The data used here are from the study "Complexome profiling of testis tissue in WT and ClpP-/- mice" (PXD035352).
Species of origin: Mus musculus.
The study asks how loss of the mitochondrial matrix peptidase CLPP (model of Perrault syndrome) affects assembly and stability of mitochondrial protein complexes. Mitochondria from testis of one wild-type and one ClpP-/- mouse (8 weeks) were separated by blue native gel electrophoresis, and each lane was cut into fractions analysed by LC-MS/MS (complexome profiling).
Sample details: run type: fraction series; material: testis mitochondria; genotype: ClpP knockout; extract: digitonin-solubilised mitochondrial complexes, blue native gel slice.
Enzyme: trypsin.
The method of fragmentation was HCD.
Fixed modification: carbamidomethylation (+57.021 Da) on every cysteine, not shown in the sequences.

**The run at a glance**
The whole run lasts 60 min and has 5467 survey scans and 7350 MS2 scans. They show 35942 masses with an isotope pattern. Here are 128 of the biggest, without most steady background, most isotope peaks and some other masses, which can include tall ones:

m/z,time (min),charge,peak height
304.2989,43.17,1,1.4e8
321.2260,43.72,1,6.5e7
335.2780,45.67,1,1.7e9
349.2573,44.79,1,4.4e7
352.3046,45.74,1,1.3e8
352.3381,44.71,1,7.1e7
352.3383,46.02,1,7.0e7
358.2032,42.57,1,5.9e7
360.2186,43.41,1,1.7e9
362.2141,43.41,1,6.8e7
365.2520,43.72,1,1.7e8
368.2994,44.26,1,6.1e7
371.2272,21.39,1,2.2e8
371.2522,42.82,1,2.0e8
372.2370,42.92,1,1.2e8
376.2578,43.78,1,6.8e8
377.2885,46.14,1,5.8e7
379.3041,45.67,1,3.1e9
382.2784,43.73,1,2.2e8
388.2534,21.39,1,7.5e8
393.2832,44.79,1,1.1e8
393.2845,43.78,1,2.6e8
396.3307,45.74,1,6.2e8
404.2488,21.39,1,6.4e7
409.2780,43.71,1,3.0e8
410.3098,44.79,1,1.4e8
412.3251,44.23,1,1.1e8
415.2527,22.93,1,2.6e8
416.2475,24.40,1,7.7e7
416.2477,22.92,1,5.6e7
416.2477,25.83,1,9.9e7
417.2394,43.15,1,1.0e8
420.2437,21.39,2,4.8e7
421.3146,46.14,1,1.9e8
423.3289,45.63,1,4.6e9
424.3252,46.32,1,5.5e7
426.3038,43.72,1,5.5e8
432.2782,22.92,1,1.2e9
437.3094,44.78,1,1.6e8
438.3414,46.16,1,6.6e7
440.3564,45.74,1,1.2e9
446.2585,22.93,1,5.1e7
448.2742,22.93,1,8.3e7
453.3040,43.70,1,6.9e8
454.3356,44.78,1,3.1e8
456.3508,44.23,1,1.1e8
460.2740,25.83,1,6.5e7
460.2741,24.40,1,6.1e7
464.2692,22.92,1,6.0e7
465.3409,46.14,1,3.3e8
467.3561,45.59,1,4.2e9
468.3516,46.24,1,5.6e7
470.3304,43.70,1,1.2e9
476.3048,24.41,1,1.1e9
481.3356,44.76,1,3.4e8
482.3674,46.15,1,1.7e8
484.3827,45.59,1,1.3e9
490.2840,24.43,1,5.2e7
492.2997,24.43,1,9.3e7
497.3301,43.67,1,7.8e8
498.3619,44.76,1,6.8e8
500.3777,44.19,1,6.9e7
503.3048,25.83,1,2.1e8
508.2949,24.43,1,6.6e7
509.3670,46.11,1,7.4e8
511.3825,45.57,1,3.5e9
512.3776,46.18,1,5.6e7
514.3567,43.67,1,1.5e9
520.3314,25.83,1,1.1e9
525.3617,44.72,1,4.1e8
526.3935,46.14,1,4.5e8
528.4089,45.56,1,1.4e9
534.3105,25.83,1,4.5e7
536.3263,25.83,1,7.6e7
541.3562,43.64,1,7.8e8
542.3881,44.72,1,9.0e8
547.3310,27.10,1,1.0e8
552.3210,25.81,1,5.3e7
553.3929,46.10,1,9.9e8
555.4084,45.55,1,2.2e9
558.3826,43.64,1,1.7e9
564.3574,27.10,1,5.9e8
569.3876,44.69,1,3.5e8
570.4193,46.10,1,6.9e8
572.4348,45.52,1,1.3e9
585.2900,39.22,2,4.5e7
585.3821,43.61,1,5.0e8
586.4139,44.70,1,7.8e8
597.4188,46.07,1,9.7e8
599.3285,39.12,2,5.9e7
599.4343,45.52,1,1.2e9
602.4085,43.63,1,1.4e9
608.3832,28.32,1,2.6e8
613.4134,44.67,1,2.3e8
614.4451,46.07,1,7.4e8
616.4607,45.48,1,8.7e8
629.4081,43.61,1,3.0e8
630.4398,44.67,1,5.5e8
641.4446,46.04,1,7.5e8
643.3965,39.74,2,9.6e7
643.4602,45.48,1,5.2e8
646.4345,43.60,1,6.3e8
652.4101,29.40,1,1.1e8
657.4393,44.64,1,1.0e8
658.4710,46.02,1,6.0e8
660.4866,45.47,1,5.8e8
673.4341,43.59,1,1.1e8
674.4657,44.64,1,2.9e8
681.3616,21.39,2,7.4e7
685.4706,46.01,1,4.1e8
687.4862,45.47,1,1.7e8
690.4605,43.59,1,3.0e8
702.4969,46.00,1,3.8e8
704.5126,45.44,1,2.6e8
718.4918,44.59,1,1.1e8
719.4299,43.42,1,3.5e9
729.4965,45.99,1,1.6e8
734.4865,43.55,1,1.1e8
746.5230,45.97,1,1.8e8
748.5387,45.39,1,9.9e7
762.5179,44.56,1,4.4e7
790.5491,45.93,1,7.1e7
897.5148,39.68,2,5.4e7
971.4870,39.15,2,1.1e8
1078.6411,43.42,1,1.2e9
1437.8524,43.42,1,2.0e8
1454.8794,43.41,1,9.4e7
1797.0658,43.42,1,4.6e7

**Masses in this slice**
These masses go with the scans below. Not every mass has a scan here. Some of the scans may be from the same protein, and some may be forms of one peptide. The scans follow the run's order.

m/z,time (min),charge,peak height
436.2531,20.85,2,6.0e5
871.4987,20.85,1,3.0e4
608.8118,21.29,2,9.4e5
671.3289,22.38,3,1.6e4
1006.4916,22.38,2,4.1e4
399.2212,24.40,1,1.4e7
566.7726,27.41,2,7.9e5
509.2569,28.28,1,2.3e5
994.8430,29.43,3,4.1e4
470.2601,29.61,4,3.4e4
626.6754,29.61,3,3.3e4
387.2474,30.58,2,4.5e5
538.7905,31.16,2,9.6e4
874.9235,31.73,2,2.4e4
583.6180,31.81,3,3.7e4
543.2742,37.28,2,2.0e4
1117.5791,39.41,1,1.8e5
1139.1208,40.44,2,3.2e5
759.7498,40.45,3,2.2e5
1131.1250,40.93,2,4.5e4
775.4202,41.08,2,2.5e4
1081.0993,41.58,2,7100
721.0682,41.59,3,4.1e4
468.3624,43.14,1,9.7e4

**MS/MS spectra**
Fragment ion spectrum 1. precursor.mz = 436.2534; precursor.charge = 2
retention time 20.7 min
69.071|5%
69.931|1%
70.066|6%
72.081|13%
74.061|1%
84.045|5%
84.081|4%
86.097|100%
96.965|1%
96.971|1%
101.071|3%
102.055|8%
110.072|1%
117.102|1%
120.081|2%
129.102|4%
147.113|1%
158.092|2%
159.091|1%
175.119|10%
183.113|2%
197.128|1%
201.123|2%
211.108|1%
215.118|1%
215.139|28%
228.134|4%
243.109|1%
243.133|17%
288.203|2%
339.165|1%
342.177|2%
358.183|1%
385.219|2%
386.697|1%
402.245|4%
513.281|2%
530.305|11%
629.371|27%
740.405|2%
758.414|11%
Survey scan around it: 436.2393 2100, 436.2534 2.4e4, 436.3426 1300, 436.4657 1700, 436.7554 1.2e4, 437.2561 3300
Sequences that fit:
1. IEVQNLR (almost certain)
Source protein: Cholesterol side-chain cleavage enzyme, mitochondrial (Cyp11a1, Q9QZ82)
Peak labels:
72.081  imm V
84.045  imm E-H2O
86.097  imm L/I
101.071  imm Q
102.055  imm E
158.092  y1-NH3
175.119  y1
215.139  a2
228.134  internal VQ
243.109  internal QN
243.133  b2
288.203  y2
342.177  internal VQN
385.219  y3-NH3
402.245  y3
513.281  y4-NH3
530.305  y4
629.371  y5
740.405  y6-H2O
758.414  y6

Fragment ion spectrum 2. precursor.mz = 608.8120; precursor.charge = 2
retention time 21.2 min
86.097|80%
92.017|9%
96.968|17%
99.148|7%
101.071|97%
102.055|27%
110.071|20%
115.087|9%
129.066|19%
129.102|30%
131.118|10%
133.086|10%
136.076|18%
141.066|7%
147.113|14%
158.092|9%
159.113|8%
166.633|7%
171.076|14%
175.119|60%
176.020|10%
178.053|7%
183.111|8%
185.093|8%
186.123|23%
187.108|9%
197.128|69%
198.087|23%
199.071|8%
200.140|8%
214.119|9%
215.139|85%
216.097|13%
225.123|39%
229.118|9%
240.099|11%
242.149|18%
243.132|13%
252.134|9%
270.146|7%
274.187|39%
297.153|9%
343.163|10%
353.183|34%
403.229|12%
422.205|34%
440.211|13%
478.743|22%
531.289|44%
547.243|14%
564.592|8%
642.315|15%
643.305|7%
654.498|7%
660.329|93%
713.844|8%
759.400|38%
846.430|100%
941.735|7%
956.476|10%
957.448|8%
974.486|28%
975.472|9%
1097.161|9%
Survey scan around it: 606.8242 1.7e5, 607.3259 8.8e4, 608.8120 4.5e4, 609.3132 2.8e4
Sequences that fit:
1. ELQSVEQEVR (almost certain)
Source protein: FAST kinase domain-containing protein 4 (Tbrg4, Q91YM4)
Peak labels:
86.097  imm L/I
101.071  imm Q
102.055  a1
158.092  y1-NH3
159.113  internal SV-CO
175.119  y1
187.108  internal SV
198.087  internal QS-H2O
215.139  a2
216.097  internal QS
225.123  b2-H2O
229.118  internal VE
242.149  internal LQ
243.132  b2
274.187  y2
353.183  b3-H2O
403.229  y3
440.211  b4-H2O
478.743  y8-H2O++
531.289  y4
642.315  y5-H2O
643.305  y5-NH3
660.329  y5
759.400  y6
846.430  y7
956.476  y8-H2O
974.486  y8

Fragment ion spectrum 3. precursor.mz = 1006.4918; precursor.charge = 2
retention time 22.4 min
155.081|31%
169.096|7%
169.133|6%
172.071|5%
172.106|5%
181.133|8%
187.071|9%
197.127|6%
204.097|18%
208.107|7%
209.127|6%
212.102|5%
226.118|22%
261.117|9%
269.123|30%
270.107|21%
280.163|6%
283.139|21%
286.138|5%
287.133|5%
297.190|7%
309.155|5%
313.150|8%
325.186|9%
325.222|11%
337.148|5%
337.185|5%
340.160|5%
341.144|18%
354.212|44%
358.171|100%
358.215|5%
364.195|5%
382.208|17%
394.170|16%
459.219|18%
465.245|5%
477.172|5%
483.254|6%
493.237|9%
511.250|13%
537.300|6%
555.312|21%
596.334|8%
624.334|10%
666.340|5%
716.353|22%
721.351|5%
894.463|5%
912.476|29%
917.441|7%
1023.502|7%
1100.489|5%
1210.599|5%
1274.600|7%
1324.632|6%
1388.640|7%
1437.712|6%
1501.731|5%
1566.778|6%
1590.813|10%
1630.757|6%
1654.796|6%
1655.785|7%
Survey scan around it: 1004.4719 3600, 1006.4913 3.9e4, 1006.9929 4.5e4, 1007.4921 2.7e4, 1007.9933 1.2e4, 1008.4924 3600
Sequences that fit:
1. GPAGVELNSM(+15.99)QPVKETPGNA (almost certain)
Source protein: Solute carrier family 2, facilitated glucose transporter member 3 (Slc2a3, P32037)
Peak labels:
155.081  b2
169.096  internal PA
169.133  internal PV-CO
172.071  internal GN
187.071  y2-NH3
197.127  internal PV
204.097  y2
208.107  b3-H2O
226.118  b3
261.117  y3
269.123  internal PGN
283.139  b4
286.138  internal GVE
325.186  internal QPV
325.222  internal PVK
340.160  y4-H2O
341.144  y4-NH3
354.212  a5
358.171  y4
364.195  b5-H2O
382.208  b5
459.219  y5
477.172  internal NSM(+15.99)Q
483.254  a6
493.237  b6-H2O
511.250  b6
555.312  internal PVKET
596.334  a7
624.334  b7
716.353  y7
721.351  b8-NH3
894.463  y9-H2O
912.476  y9
1023.502  y10-NH3
1100.489  b11
1210.599  y12-CH4SO
1274.600  y12
1388.640  y13
1501.731  y14
1566.778  y15-CH4SO
1590.813  b16-CH4SO
1630.757  y15
1654.796  b16

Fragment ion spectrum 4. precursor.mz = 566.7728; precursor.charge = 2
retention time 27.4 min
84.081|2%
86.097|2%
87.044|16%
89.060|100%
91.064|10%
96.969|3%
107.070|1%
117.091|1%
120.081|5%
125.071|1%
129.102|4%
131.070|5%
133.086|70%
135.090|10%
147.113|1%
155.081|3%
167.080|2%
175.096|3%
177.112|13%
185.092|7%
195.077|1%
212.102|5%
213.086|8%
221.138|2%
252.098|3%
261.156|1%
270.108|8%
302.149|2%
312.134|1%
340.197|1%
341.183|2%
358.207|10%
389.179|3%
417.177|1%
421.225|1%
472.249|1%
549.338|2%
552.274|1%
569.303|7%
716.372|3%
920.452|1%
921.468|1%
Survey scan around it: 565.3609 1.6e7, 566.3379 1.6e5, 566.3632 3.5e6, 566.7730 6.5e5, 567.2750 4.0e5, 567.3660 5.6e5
Sequences that fit:
1. DPGFFPNPNK (almost certain)
Source protein: Cholesterol side-chain cleavage enzyme, mitochondrial (Cyp11a1, Q9QZ82)
Peak labels:
84.081  imm K-NH3
120.081  imm F
129.102  y1-H2O
147.113  y1
185.092  a2
195.077  b2-H2O
213.086  b2
252.098  b3-H2O
261.156  y2
270.108  b3
340.197  y3-H2O
341.183  y3-NH3
358.207  y3
389.179  a4
417.177  b4
472.249  y4
552.274  y5-NH3
569.303  y5
716.372  y6
920.452  y8

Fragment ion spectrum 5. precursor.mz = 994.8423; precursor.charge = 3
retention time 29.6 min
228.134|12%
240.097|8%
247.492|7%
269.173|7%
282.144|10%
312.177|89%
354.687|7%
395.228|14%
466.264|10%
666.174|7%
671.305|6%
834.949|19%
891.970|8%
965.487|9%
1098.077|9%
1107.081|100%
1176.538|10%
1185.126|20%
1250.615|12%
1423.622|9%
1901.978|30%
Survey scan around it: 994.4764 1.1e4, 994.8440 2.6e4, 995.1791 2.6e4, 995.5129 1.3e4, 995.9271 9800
Sequences that fit:
1. LNEQEGVPSVFNPPPARPLQVNTADHR (highly likely)
Source protein: FAS-associated factor 2 (Faf2, Q3TDN2)
Peak labels:
228.134  b2
312.177  y2
671.305  b6
834.949  y15++
891.970  y16++
965.487  b18++
1098.077  y20-H2O++
1107.081  y20++
1185.126  y22++

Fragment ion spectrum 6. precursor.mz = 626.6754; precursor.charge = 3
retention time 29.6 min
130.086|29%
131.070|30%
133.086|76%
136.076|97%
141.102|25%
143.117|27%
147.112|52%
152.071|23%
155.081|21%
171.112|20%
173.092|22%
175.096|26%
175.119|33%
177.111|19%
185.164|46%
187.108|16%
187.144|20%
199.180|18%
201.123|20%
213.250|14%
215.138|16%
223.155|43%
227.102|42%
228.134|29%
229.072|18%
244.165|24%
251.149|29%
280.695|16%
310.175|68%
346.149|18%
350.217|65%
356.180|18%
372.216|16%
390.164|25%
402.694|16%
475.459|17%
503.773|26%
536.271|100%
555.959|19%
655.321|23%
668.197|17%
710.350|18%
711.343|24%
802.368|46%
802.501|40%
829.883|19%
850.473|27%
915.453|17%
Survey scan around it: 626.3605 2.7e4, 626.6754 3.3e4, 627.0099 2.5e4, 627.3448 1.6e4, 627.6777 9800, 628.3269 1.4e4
Sequences that fit:
1. LVHINTTALLEHPEYK (highly likely)
Source protein: FAST kinase domain-containing protein 4 (Tbrg4, Q91YM4)
Peak labels:
130.086  y1-NH3
136.076  imm Y
147.112  y1
185.164  a2
310.175  y2
350.217  b3
390.164  internal PEY
536.271  y4
555.959  y14+++
655.321  y5-H2O
802.368  y6
850.473  b8
915.453  y7

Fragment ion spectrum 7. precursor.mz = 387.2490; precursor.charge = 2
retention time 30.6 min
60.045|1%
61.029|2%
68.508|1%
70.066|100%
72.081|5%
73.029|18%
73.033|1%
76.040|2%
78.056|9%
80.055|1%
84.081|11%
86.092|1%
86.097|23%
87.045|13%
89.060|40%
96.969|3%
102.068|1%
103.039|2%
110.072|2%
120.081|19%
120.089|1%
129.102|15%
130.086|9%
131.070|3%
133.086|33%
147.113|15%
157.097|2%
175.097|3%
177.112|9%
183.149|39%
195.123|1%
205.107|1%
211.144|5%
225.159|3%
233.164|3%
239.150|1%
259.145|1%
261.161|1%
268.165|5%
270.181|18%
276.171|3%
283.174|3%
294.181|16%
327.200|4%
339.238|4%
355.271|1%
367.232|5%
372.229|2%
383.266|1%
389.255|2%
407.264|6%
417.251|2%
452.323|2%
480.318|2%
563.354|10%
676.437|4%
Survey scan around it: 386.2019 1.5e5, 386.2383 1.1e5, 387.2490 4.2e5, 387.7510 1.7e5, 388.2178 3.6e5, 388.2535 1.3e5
Sequences that fit:
1. PIGVLFK (highly likely)
Peak labels:
70.066  imm P
72.081  imm V
84.081  imm K-NH3
86.097  imm L/I
120.081  imm F
129.102  y1-H2O
130.086  y1-NH3
147.113  y1
157.097  internal GV
183.149  a2
211.144  b2
233.164  internal LF-CO
261.161  internal LF
268.165  b3
270.181  internal IGV
276.171  y2-H2O
294.181  y2
339.238  a4
367.232  b4
383.266  internal IGVL
389.255  y3-H2O
407.264  y3
417.251  internal GVLF
452.323  a5
480.318  b5
563.354  y5
676.437  y6

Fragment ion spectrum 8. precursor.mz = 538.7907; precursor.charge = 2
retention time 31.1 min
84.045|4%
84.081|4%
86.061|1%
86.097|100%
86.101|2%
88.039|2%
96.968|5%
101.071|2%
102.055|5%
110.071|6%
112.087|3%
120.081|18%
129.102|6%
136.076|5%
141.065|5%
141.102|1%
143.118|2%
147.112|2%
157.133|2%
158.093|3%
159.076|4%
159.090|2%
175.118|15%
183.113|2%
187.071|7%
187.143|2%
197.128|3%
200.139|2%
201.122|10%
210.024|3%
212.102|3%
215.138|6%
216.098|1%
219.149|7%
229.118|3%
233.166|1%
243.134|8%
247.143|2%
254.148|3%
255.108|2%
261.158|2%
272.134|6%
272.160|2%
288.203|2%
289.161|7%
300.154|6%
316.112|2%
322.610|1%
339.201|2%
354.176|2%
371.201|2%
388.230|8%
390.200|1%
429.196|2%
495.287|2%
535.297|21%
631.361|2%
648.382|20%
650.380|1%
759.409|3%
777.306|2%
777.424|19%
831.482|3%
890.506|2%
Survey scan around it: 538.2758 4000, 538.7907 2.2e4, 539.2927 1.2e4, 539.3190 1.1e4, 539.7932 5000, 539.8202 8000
Sequences that fit:
1. ADIELFVNR (almost certain)
Source protein: Transmembrane 9 superfamily member 2 (Tm9sf2, P58021)
Peak labels:
84.045  imm E-H2O
86.097  imm L/I
88.039  imm D
102.055  imm E
112.087  imm R-NH3
120.081  imm F
158.093  y1-NH3
159.076  a2
175.118  y1
187.071  b2
201.122  internal DI-CO
215.138  internal IE-CO
219.149  internal FV-CO
229.118  internal DI
233.166  internal LF-CO
243.134  internal IE
247.143  internal FV
261.158  internal LF
272.134  y2-NH3
272.160  a3
289.161  y2
300.154  b3
371.201  y3-NH3
388.230  y3
390.200  internal ELF
429.196  b4
535.297  y4
631.361  y5-NH3
648.382  y5
759.409  y6-H2O
777.424  y6
890.506  y7

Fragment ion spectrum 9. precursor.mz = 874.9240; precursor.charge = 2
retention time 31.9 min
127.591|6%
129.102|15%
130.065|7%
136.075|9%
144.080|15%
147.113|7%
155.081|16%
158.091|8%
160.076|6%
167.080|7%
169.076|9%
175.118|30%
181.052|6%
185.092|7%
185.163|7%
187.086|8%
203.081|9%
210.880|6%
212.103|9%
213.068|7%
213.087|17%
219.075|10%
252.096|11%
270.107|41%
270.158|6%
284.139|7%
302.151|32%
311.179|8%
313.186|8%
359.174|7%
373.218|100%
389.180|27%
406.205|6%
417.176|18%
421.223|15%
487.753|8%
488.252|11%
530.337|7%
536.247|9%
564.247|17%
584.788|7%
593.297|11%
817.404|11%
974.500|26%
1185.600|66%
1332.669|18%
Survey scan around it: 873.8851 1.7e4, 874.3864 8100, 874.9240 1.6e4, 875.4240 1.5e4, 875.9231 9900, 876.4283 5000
Compared with scan 4, the neutral mass is about 616.30 Da heavier. The peaks in common include that scan's b2, b3 and b4. Shifted by that mass: scan 4's y3 to 974.500 (y8 here), y5 to 1185.600 (y10 here), y6 to 1332.669 (y11 here).
Sequences that fit:
1. DPGFFPNPNKFDPTR (almost certain)
Source protein: Cholesterol side-chain cleavage enzyme, mitochondrial (Cyp11a1, Q9QZ82)
Peak labels:
155.081  internal PG
158.091  y1-NH3
175.118  y1
185.092  a2
212.103  internal PN
213.087  b2
252.096  b3-H2O
270.107  b3
302.151  internal PGF
373.218  y3
389.180  a4
417.176  b4
487.753  y8++
488.252  y4
536.247  a5
564.247  b5
584.788  y10-NH3++
593.297  y10++
817.404  y14++
974.500  y8
1185.600  y10
1332.669  y11

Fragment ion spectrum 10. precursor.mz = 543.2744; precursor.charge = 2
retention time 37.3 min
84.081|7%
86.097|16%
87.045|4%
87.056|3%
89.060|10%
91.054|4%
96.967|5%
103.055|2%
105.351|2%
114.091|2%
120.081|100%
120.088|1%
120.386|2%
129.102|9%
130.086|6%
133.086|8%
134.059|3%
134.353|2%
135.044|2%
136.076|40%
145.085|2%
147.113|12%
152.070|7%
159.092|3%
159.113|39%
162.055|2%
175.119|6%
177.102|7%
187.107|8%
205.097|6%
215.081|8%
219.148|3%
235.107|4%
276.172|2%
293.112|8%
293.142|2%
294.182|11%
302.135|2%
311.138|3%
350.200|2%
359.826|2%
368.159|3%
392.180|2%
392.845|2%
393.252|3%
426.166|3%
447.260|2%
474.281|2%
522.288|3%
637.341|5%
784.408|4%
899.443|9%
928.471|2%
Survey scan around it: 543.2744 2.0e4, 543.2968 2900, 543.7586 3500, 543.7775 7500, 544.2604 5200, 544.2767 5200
Sequences that fit:
1. SVDFYWLR (highly likely)
Source protein: Large ribosomal subunit protein mL65 (Mrps30, Q9D0G0)
Peak labels:
86.097  imm L/I
120.081  imm F
136.076  imm Y
159.092  imm W
159.113  a2
175.119  y1
187.107  b2
302.135  b3
311.138  internal FY
426.166  internal DFY
474.281  y3
637.341  y4
784.408  y5
899.443  y6

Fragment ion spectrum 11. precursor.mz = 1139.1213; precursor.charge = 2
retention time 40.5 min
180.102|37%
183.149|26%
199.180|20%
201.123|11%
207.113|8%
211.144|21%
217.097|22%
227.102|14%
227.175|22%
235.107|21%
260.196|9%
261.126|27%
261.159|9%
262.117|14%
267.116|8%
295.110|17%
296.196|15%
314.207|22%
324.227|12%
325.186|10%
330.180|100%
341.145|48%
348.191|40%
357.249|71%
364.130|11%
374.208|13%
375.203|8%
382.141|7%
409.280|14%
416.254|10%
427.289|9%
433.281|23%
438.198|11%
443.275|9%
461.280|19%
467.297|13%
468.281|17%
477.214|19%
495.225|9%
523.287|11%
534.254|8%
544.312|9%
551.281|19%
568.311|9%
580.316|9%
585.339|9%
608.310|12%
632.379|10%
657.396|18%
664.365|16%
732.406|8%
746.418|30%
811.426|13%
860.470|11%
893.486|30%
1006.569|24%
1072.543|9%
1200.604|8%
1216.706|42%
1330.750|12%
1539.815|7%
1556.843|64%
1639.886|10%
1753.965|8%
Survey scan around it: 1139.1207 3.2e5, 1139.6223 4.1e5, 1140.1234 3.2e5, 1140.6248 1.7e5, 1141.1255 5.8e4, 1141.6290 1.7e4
Sequences that fit:
1. FSLILM(+15.99)PENPILFNFQPLK (almost certain)
Source protein: Cholesterol side-chain cleavage enzyme, mitochondrial (Cyp11a1, Q9QZ82)
Peak labels:
183.149  internal PI-CO
199.180  internal LI-CO
201.123  internal SL
207.113  a2
211.144  internal PI
217.097  b2-H2O
227.102  internal PE
227.175  internal LI
235.107  b2
260.196  y2
261.126  internal LM(+15.99)
261.159  internal LF
262.117  internal FN
296.196  internal SLI-H2O
314.207  internal SLI
324.227  internal PIL
325.186  internal NPI
330.180  b3-H2O
341.145  internal PEN
348.191  b3
357.249  y3
374.208  internal ILM(+15.99)
375.203  internal LFN
427.289  internal SLIL
433.281  a4
438.198  internal PENP
461.280  b4
467.297  y4-H2O
468.281  y4-NH3
551.281  internal PENPI
585.339  internal PILFN
632.379  y5
657.396  b6-CH4SO
664.365  internal PENPIL
732.406  internal PILFNF
746.418  y6
893.486  y7
1006.569  y8
1216.706  y10
1330.750  y11
1539.815  y13-NH3
1556.843  y13
1639.886  y14-CH4SO

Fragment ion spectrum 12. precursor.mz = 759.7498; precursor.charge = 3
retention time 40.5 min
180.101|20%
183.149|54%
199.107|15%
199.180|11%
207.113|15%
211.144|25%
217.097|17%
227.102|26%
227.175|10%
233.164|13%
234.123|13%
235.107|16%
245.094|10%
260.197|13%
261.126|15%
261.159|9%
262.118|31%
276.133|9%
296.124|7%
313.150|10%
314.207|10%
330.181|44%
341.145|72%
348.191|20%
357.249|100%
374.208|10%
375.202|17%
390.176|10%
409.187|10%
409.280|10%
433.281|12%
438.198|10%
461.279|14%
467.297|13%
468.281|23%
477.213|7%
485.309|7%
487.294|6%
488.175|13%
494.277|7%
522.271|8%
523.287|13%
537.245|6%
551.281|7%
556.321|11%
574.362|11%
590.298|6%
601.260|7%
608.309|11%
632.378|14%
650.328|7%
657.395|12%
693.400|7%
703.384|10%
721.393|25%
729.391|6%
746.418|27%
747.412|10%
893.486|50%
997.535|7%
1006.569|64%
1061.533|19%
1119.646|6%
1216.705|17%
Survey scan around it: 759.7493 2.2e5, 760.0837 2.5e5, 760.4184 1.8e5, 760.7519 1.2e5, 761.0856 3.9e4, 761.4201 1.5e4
Same neutral mass as scan 11, at another charge and at about the same time. The peaks in common include scan 11's b4, y2, y3, y5, y6, y7, y8 and y10.
Sequences that fit:
1. FSLILM(+15.99)PENPILFNFQPLK (almost certain)
Source protein: Cholesterol side-chain cleavage enzyme, mitochondrial (Cyp11a1, Q9QZ82)
Peak labels:
183.149  internal PI-CO
199.107  internal PE-CO
199.180  internal LI-CO
207.113  a2
211.144  internal PI
217.097  b2-H2O
227.102  internal PE
227.175  internal LI
233.164  internal LF-CO
234.123  internal FN-CO
235.107  b2
245.094  internal M(+15.99)P
260.197  y2
261.126  internal LM(+15.99)
261.159  internal LF
262.118  internal FN
276.133  internal FQ
314.207  internal SLI
330.181  b3-H2O
341.145  internal PEN
348.191  b3
357.249  y3
374.208  internal ILM(+15.99)
375.202  internal LFN
390.176  internal NFQ
409.187  internal FNF
433.281  a4
438.198  internal PENP
461.279  b4
467.297  y4-H2O
468.281  y4-NH3
485.309  y4
487.294  internal LILM(+15.99)
522.271  internal LFNF
537.245  internal FNFQ
551.281  internal PENPI
574.362  b5
632.378  y5
657.395  b6-CH4SO
693.400  a6
703.384  b6-H2O
721.393  b6
729.391  y6-NH3
746.418  y6
893.486  y7
997.535  b9-CH4SO
1006.569  y8
1061.533  b9
1119.646  y9
1216.705  y10

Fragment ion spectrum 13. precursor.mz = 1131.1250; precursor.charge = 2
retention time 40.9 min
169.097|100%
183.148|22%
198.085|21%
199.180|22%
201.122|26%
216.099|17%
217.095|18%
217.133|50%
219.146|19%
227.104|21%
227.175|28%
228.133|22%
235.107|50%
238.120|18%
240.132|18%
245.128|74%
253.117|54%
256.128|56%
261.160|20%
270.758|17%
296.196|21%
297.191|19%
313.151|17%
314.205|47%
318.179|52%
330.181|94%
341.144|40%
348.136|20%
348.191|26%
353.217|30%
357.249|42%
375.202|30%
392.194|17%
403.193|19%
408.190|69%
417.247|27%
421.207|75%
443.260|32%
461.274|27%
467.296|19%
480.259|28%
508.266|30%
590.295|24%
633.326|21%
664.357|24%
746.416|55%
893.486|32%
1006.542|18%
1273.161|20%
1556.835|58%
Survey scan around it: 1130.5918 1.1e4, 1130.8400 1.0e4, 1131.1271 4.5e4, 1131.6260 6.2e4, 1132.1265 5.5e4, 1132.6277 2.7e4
Against scan 12, this peptide measures about 15.99 Da lighter. Shared peaks include that scan's b2, b3, b4, y3, y6 and y7.
Sequences that fit:
1. FSLILMPENPILFNFQPLK (highly likely)
Source protein: Cholesterol side-chain cleavage enzyme, mitochondrial (Cyp11a1, Q9QZ82)
Peak labels:
217.095  b2-H2O
235.107  b2
296.196  internal SLI-H2O
314.205  internal SLI
330.181  b3-H2O
341.144  internal PEN
348.191  b3
357.249  y3
375.202  internal LFN
443.260  b4-H2O
461.274  b4
467.296  y4-H2O
746.416  y6
893.486  y7
1556.835  y13

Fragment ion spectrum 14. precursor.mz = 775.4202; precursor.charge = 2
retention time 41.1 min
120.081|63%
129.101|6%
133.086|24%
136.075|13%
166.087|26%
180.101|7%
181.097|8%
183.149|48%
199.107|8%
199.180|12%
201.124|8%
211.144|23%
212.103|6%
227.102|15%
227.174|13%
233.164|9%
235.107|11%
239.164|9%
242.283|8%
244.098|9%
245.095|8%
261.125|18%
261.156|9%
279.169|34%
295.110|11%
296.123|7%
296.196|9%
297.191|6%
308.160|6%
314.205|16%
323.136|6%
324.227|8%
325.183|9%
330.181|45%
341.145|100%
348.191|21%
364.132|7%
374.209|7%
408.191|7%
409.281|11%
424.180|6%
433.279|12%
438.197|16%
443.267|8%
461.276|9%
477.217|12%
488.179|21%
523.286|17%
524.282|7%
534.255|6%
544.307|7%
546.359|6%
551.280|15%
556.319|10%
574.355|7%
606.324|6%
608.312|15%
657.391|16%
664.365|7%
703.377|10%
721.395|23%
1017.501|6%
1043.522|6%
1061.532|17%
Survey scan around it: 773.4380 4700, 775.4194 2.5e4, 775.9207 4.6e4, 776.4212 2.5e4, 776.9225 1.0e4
Against scan 12, this peptide measures about 727.40 Da lighter. Shared peaks include scan 12's b2, b3, b4, b5, b6 and b9. Shifted by that mass: that scan's y7 to 166.087 (y1 here), y8 to 279.169 (y2 here).
Sequences that fit:
1. FSLILM(+15.99)PENPILF (almost certain)
Source protein: Cholesterol side-chain cleavage enzyme, mitochondrial (Cyp11a1, Q9QZ82)
Peak labels:
120.081  imm F
166.087  y1
235.107  b2
279.169  y2
296.196  internal SLI-H2O
314.205  internal SLI
323.136  internal PEN-H2O
324.227  internal PIL
330.181  b3-H2O
341.145  internal PEN
348.191  b3
374.209  internal ILM(+15.99)
433.279  a4
438.197  internal PENP
443.267  b4-H2O
461.276  b4
488.179  internal M(+15.99)PEN
551.280  internal PENPI
574.355  b5
657.391  b6-CH4SO
664.365  internal PENPIL
703.377  b6-H2O
721.395  b6
1043.522  b9-H2O
1061.532  b9

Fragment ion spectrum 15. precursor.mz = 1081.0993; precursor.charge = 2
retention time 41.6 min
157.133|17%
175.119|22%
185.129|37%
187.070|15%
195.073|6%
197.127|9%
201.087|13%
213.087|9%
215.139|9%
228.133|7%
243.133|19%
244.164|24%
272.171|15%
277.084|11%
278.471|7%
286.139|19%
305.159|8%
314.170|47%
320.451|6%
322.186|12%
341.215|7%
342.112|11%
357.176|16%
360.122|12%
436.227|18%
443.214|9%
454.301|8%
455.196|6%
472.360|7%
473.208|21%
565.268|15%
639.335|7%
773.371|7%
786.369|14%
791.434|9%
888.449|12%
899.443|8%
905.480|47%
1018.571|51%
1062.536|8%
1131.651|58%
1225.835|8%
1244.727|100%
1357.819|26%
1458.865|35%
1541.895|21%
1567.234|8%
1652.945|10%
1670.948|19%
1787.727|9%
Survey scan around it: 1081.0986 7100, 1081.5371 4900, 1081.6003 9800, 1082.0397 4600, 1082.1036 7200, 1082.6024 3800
Sequences that fit:
1. IAELEM(+15.99)TILLINLLENFR (almost certain)
Source protein: Cholesterol side-chain cleavage enzyme, mitochondrial (Cyp11a1, Q9QZ82)
Peak labels:
157.133  a2
175.119  y1
185.129  b2
197.127  internal TI-H2O
201.087  internal AE
215.139  internal TI
228.133  internal IN
243.133  internal EL
277.084  internal EM(+15.99)
305.159  y2-NH3
314.170  b3
322.186  y2
341.215  internal LIN
357.176  internal LEN
436.227  y3
443.214  internal AELE
454.301  internal LLIN
565.268  y4
639.335  b6-CH4SO
786.369  b7-H2O
791.434  y6
888.449  y7-NH3
899.443  b8-H2O
905.480  y7
1018.571  y8
1131.651  y9
1244.727  y10
1357.819  y11
1458.865  y12
1541.895  y13-CH4SO
1670.948  y14-CH4SO

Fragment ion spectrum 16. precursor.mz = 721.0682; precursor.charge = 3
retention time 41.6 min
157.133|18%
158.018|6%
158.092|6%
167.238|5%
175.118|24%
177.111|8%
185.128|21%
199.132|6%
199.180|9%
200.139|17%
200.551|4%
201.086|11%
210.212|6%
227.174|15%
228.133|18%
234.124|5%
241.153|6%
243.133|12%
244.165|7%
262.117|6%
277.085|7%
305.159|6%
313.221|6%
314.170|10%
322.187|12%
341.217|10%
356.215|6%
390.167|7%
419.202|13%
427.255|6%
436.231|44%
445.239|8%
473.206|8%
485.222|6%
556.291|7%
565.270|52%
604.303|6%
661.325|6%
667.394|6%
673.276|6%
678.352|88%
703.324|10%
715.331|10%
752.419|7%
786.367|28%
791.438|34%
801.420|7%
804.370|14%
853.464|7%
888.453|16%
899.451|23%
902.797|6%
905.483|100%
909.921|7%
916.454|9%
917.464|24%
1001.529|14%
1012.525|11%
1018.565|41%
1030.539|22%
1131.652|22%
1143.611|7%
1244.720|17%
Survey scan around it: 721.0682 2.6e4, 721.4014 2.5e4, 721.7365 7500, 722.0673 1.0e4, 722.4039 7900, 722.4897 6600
The same neutral mass as scan 15, at another charge and at about the same time. Shared peaks include that scan's y2, y3, y4, y6, y7, y8, y9 and y10.
Sequences that fit:
1. IAELEM(+15.99)TILLINLLENFR (almost certain)
Source protein: Cholesterol side-chain cleavage enzyme, mitochondrial (Cyp11a1, Q9QZ82)
Peak labels:
157.133  a2
158.092  y1-NH3
175.118  y1
185.128  b2
199.180  internal IL-CO
200.139  internal IN-CO
201.086  internal AE
227.174  internal IL
228.133  internal IN
234.124  internal NF-CO
243.133  internal EL
262.117  internal NF
277.085  internal EM(+15.99)
305.159  y2-NH3
314.170  b3
322.187  y2
341.217  internal LIN
356.215  internal LLE
390.167  internal LEM(+15.99)
419.202  y3-NH3
427.255  b4
436.231  y3
556.291  b5
565.270  y4
661.325  y5-NH3
678.352  y5
703.324  b6
786.367  b7-H2O
791.438  y6
804.370  b7
853.464  b8-CH4SO
888.453  y7-NH3
899.451  b8-H2O
905.483  y7
917.464  b8
1001.529  y8-NH3
1012.525  b9-H2O
1018.565  y8
1030.539  b9
1131.652  y9
1143.611  b10
1244.720  y10

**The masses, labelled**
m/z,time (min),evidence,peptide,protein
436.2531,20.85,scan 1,IEVQNLR,Cyp11a1
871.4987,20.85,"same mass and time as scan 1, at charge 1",IEVQNLR,Cyp11a1
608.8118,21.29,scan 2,ELQSVEQEVR,Tbrg4
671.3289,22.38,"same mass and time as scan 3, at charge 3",GPAGVELNSM(+15.99)QPVKETPGNA,Slc2a3
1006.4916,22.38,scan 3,GPAGVELNSM(+15.99)QPVKETPGNA,Slc2a3
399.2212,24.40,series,"likely an ethoxylated polymer, one of a series 44.026 Da apart in neutral mass",-
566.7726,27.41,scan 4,DPGFFPNPNK,Cyp11a1
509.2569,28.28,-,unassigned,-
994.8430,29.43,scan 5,LNEQEGVPSVFNPPPARPLQVNTADHR,Faf2
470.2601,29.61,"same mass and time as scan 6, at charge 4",LVHINTTALLEHPEYK,Tbrg4
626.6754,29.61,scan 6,LVHINTTALLEHPEYK,Tbrg4
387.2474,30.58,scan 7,PIGVLFK,-
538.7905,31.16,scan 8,ADIELFVNR,Tm9sf2
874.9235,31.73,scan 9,DPGFFPNPNKFDPTR,Cyp11a1
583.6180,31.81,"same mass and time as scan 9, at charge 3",DPGFFPNPNKFDPTR,Cyp11a1
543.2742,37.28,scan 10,SVDFYWLR,Mrps30
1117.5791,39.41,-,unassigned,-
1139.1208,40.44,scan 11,FSLILM(+15.99)PENPILFNFQPLK,Cyp11a1
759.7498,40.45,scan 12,FSLILM(+15.99)PENPILFNFQPLK,Cyp11a1
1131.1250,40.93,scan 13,FSLILMPENPILFNFQPLK,Cyp11a1
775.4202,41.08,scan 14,FSLILM(+15.99)PENPILF,Cyp11a1
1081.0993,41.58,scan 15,IAELEM(+15.99)TILLINLLENFR,Cyp11a1
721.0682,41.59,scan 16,IAELEM(+15.99)TILLINLLENFR,Cyp11a1
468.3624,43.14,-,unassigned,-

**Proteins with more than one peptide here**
- Scans 1, 4, 9, 11, 12, 13, 14, 15 and 16: 6 peptides of Cholesterol side-chain cleavage enzyme, mitochondrial (Cyp11a1, Q9QZ82). These scans cover residues 421-435, 463-487 and 493-511 of its 526 residues.
- Scans 2 and 6: 2 peptides of FAST kinase domain-containing protein 4 (Tbrg4, Q91YM4). These scans cover residues 162-171 and 453-468 of its 630 residues.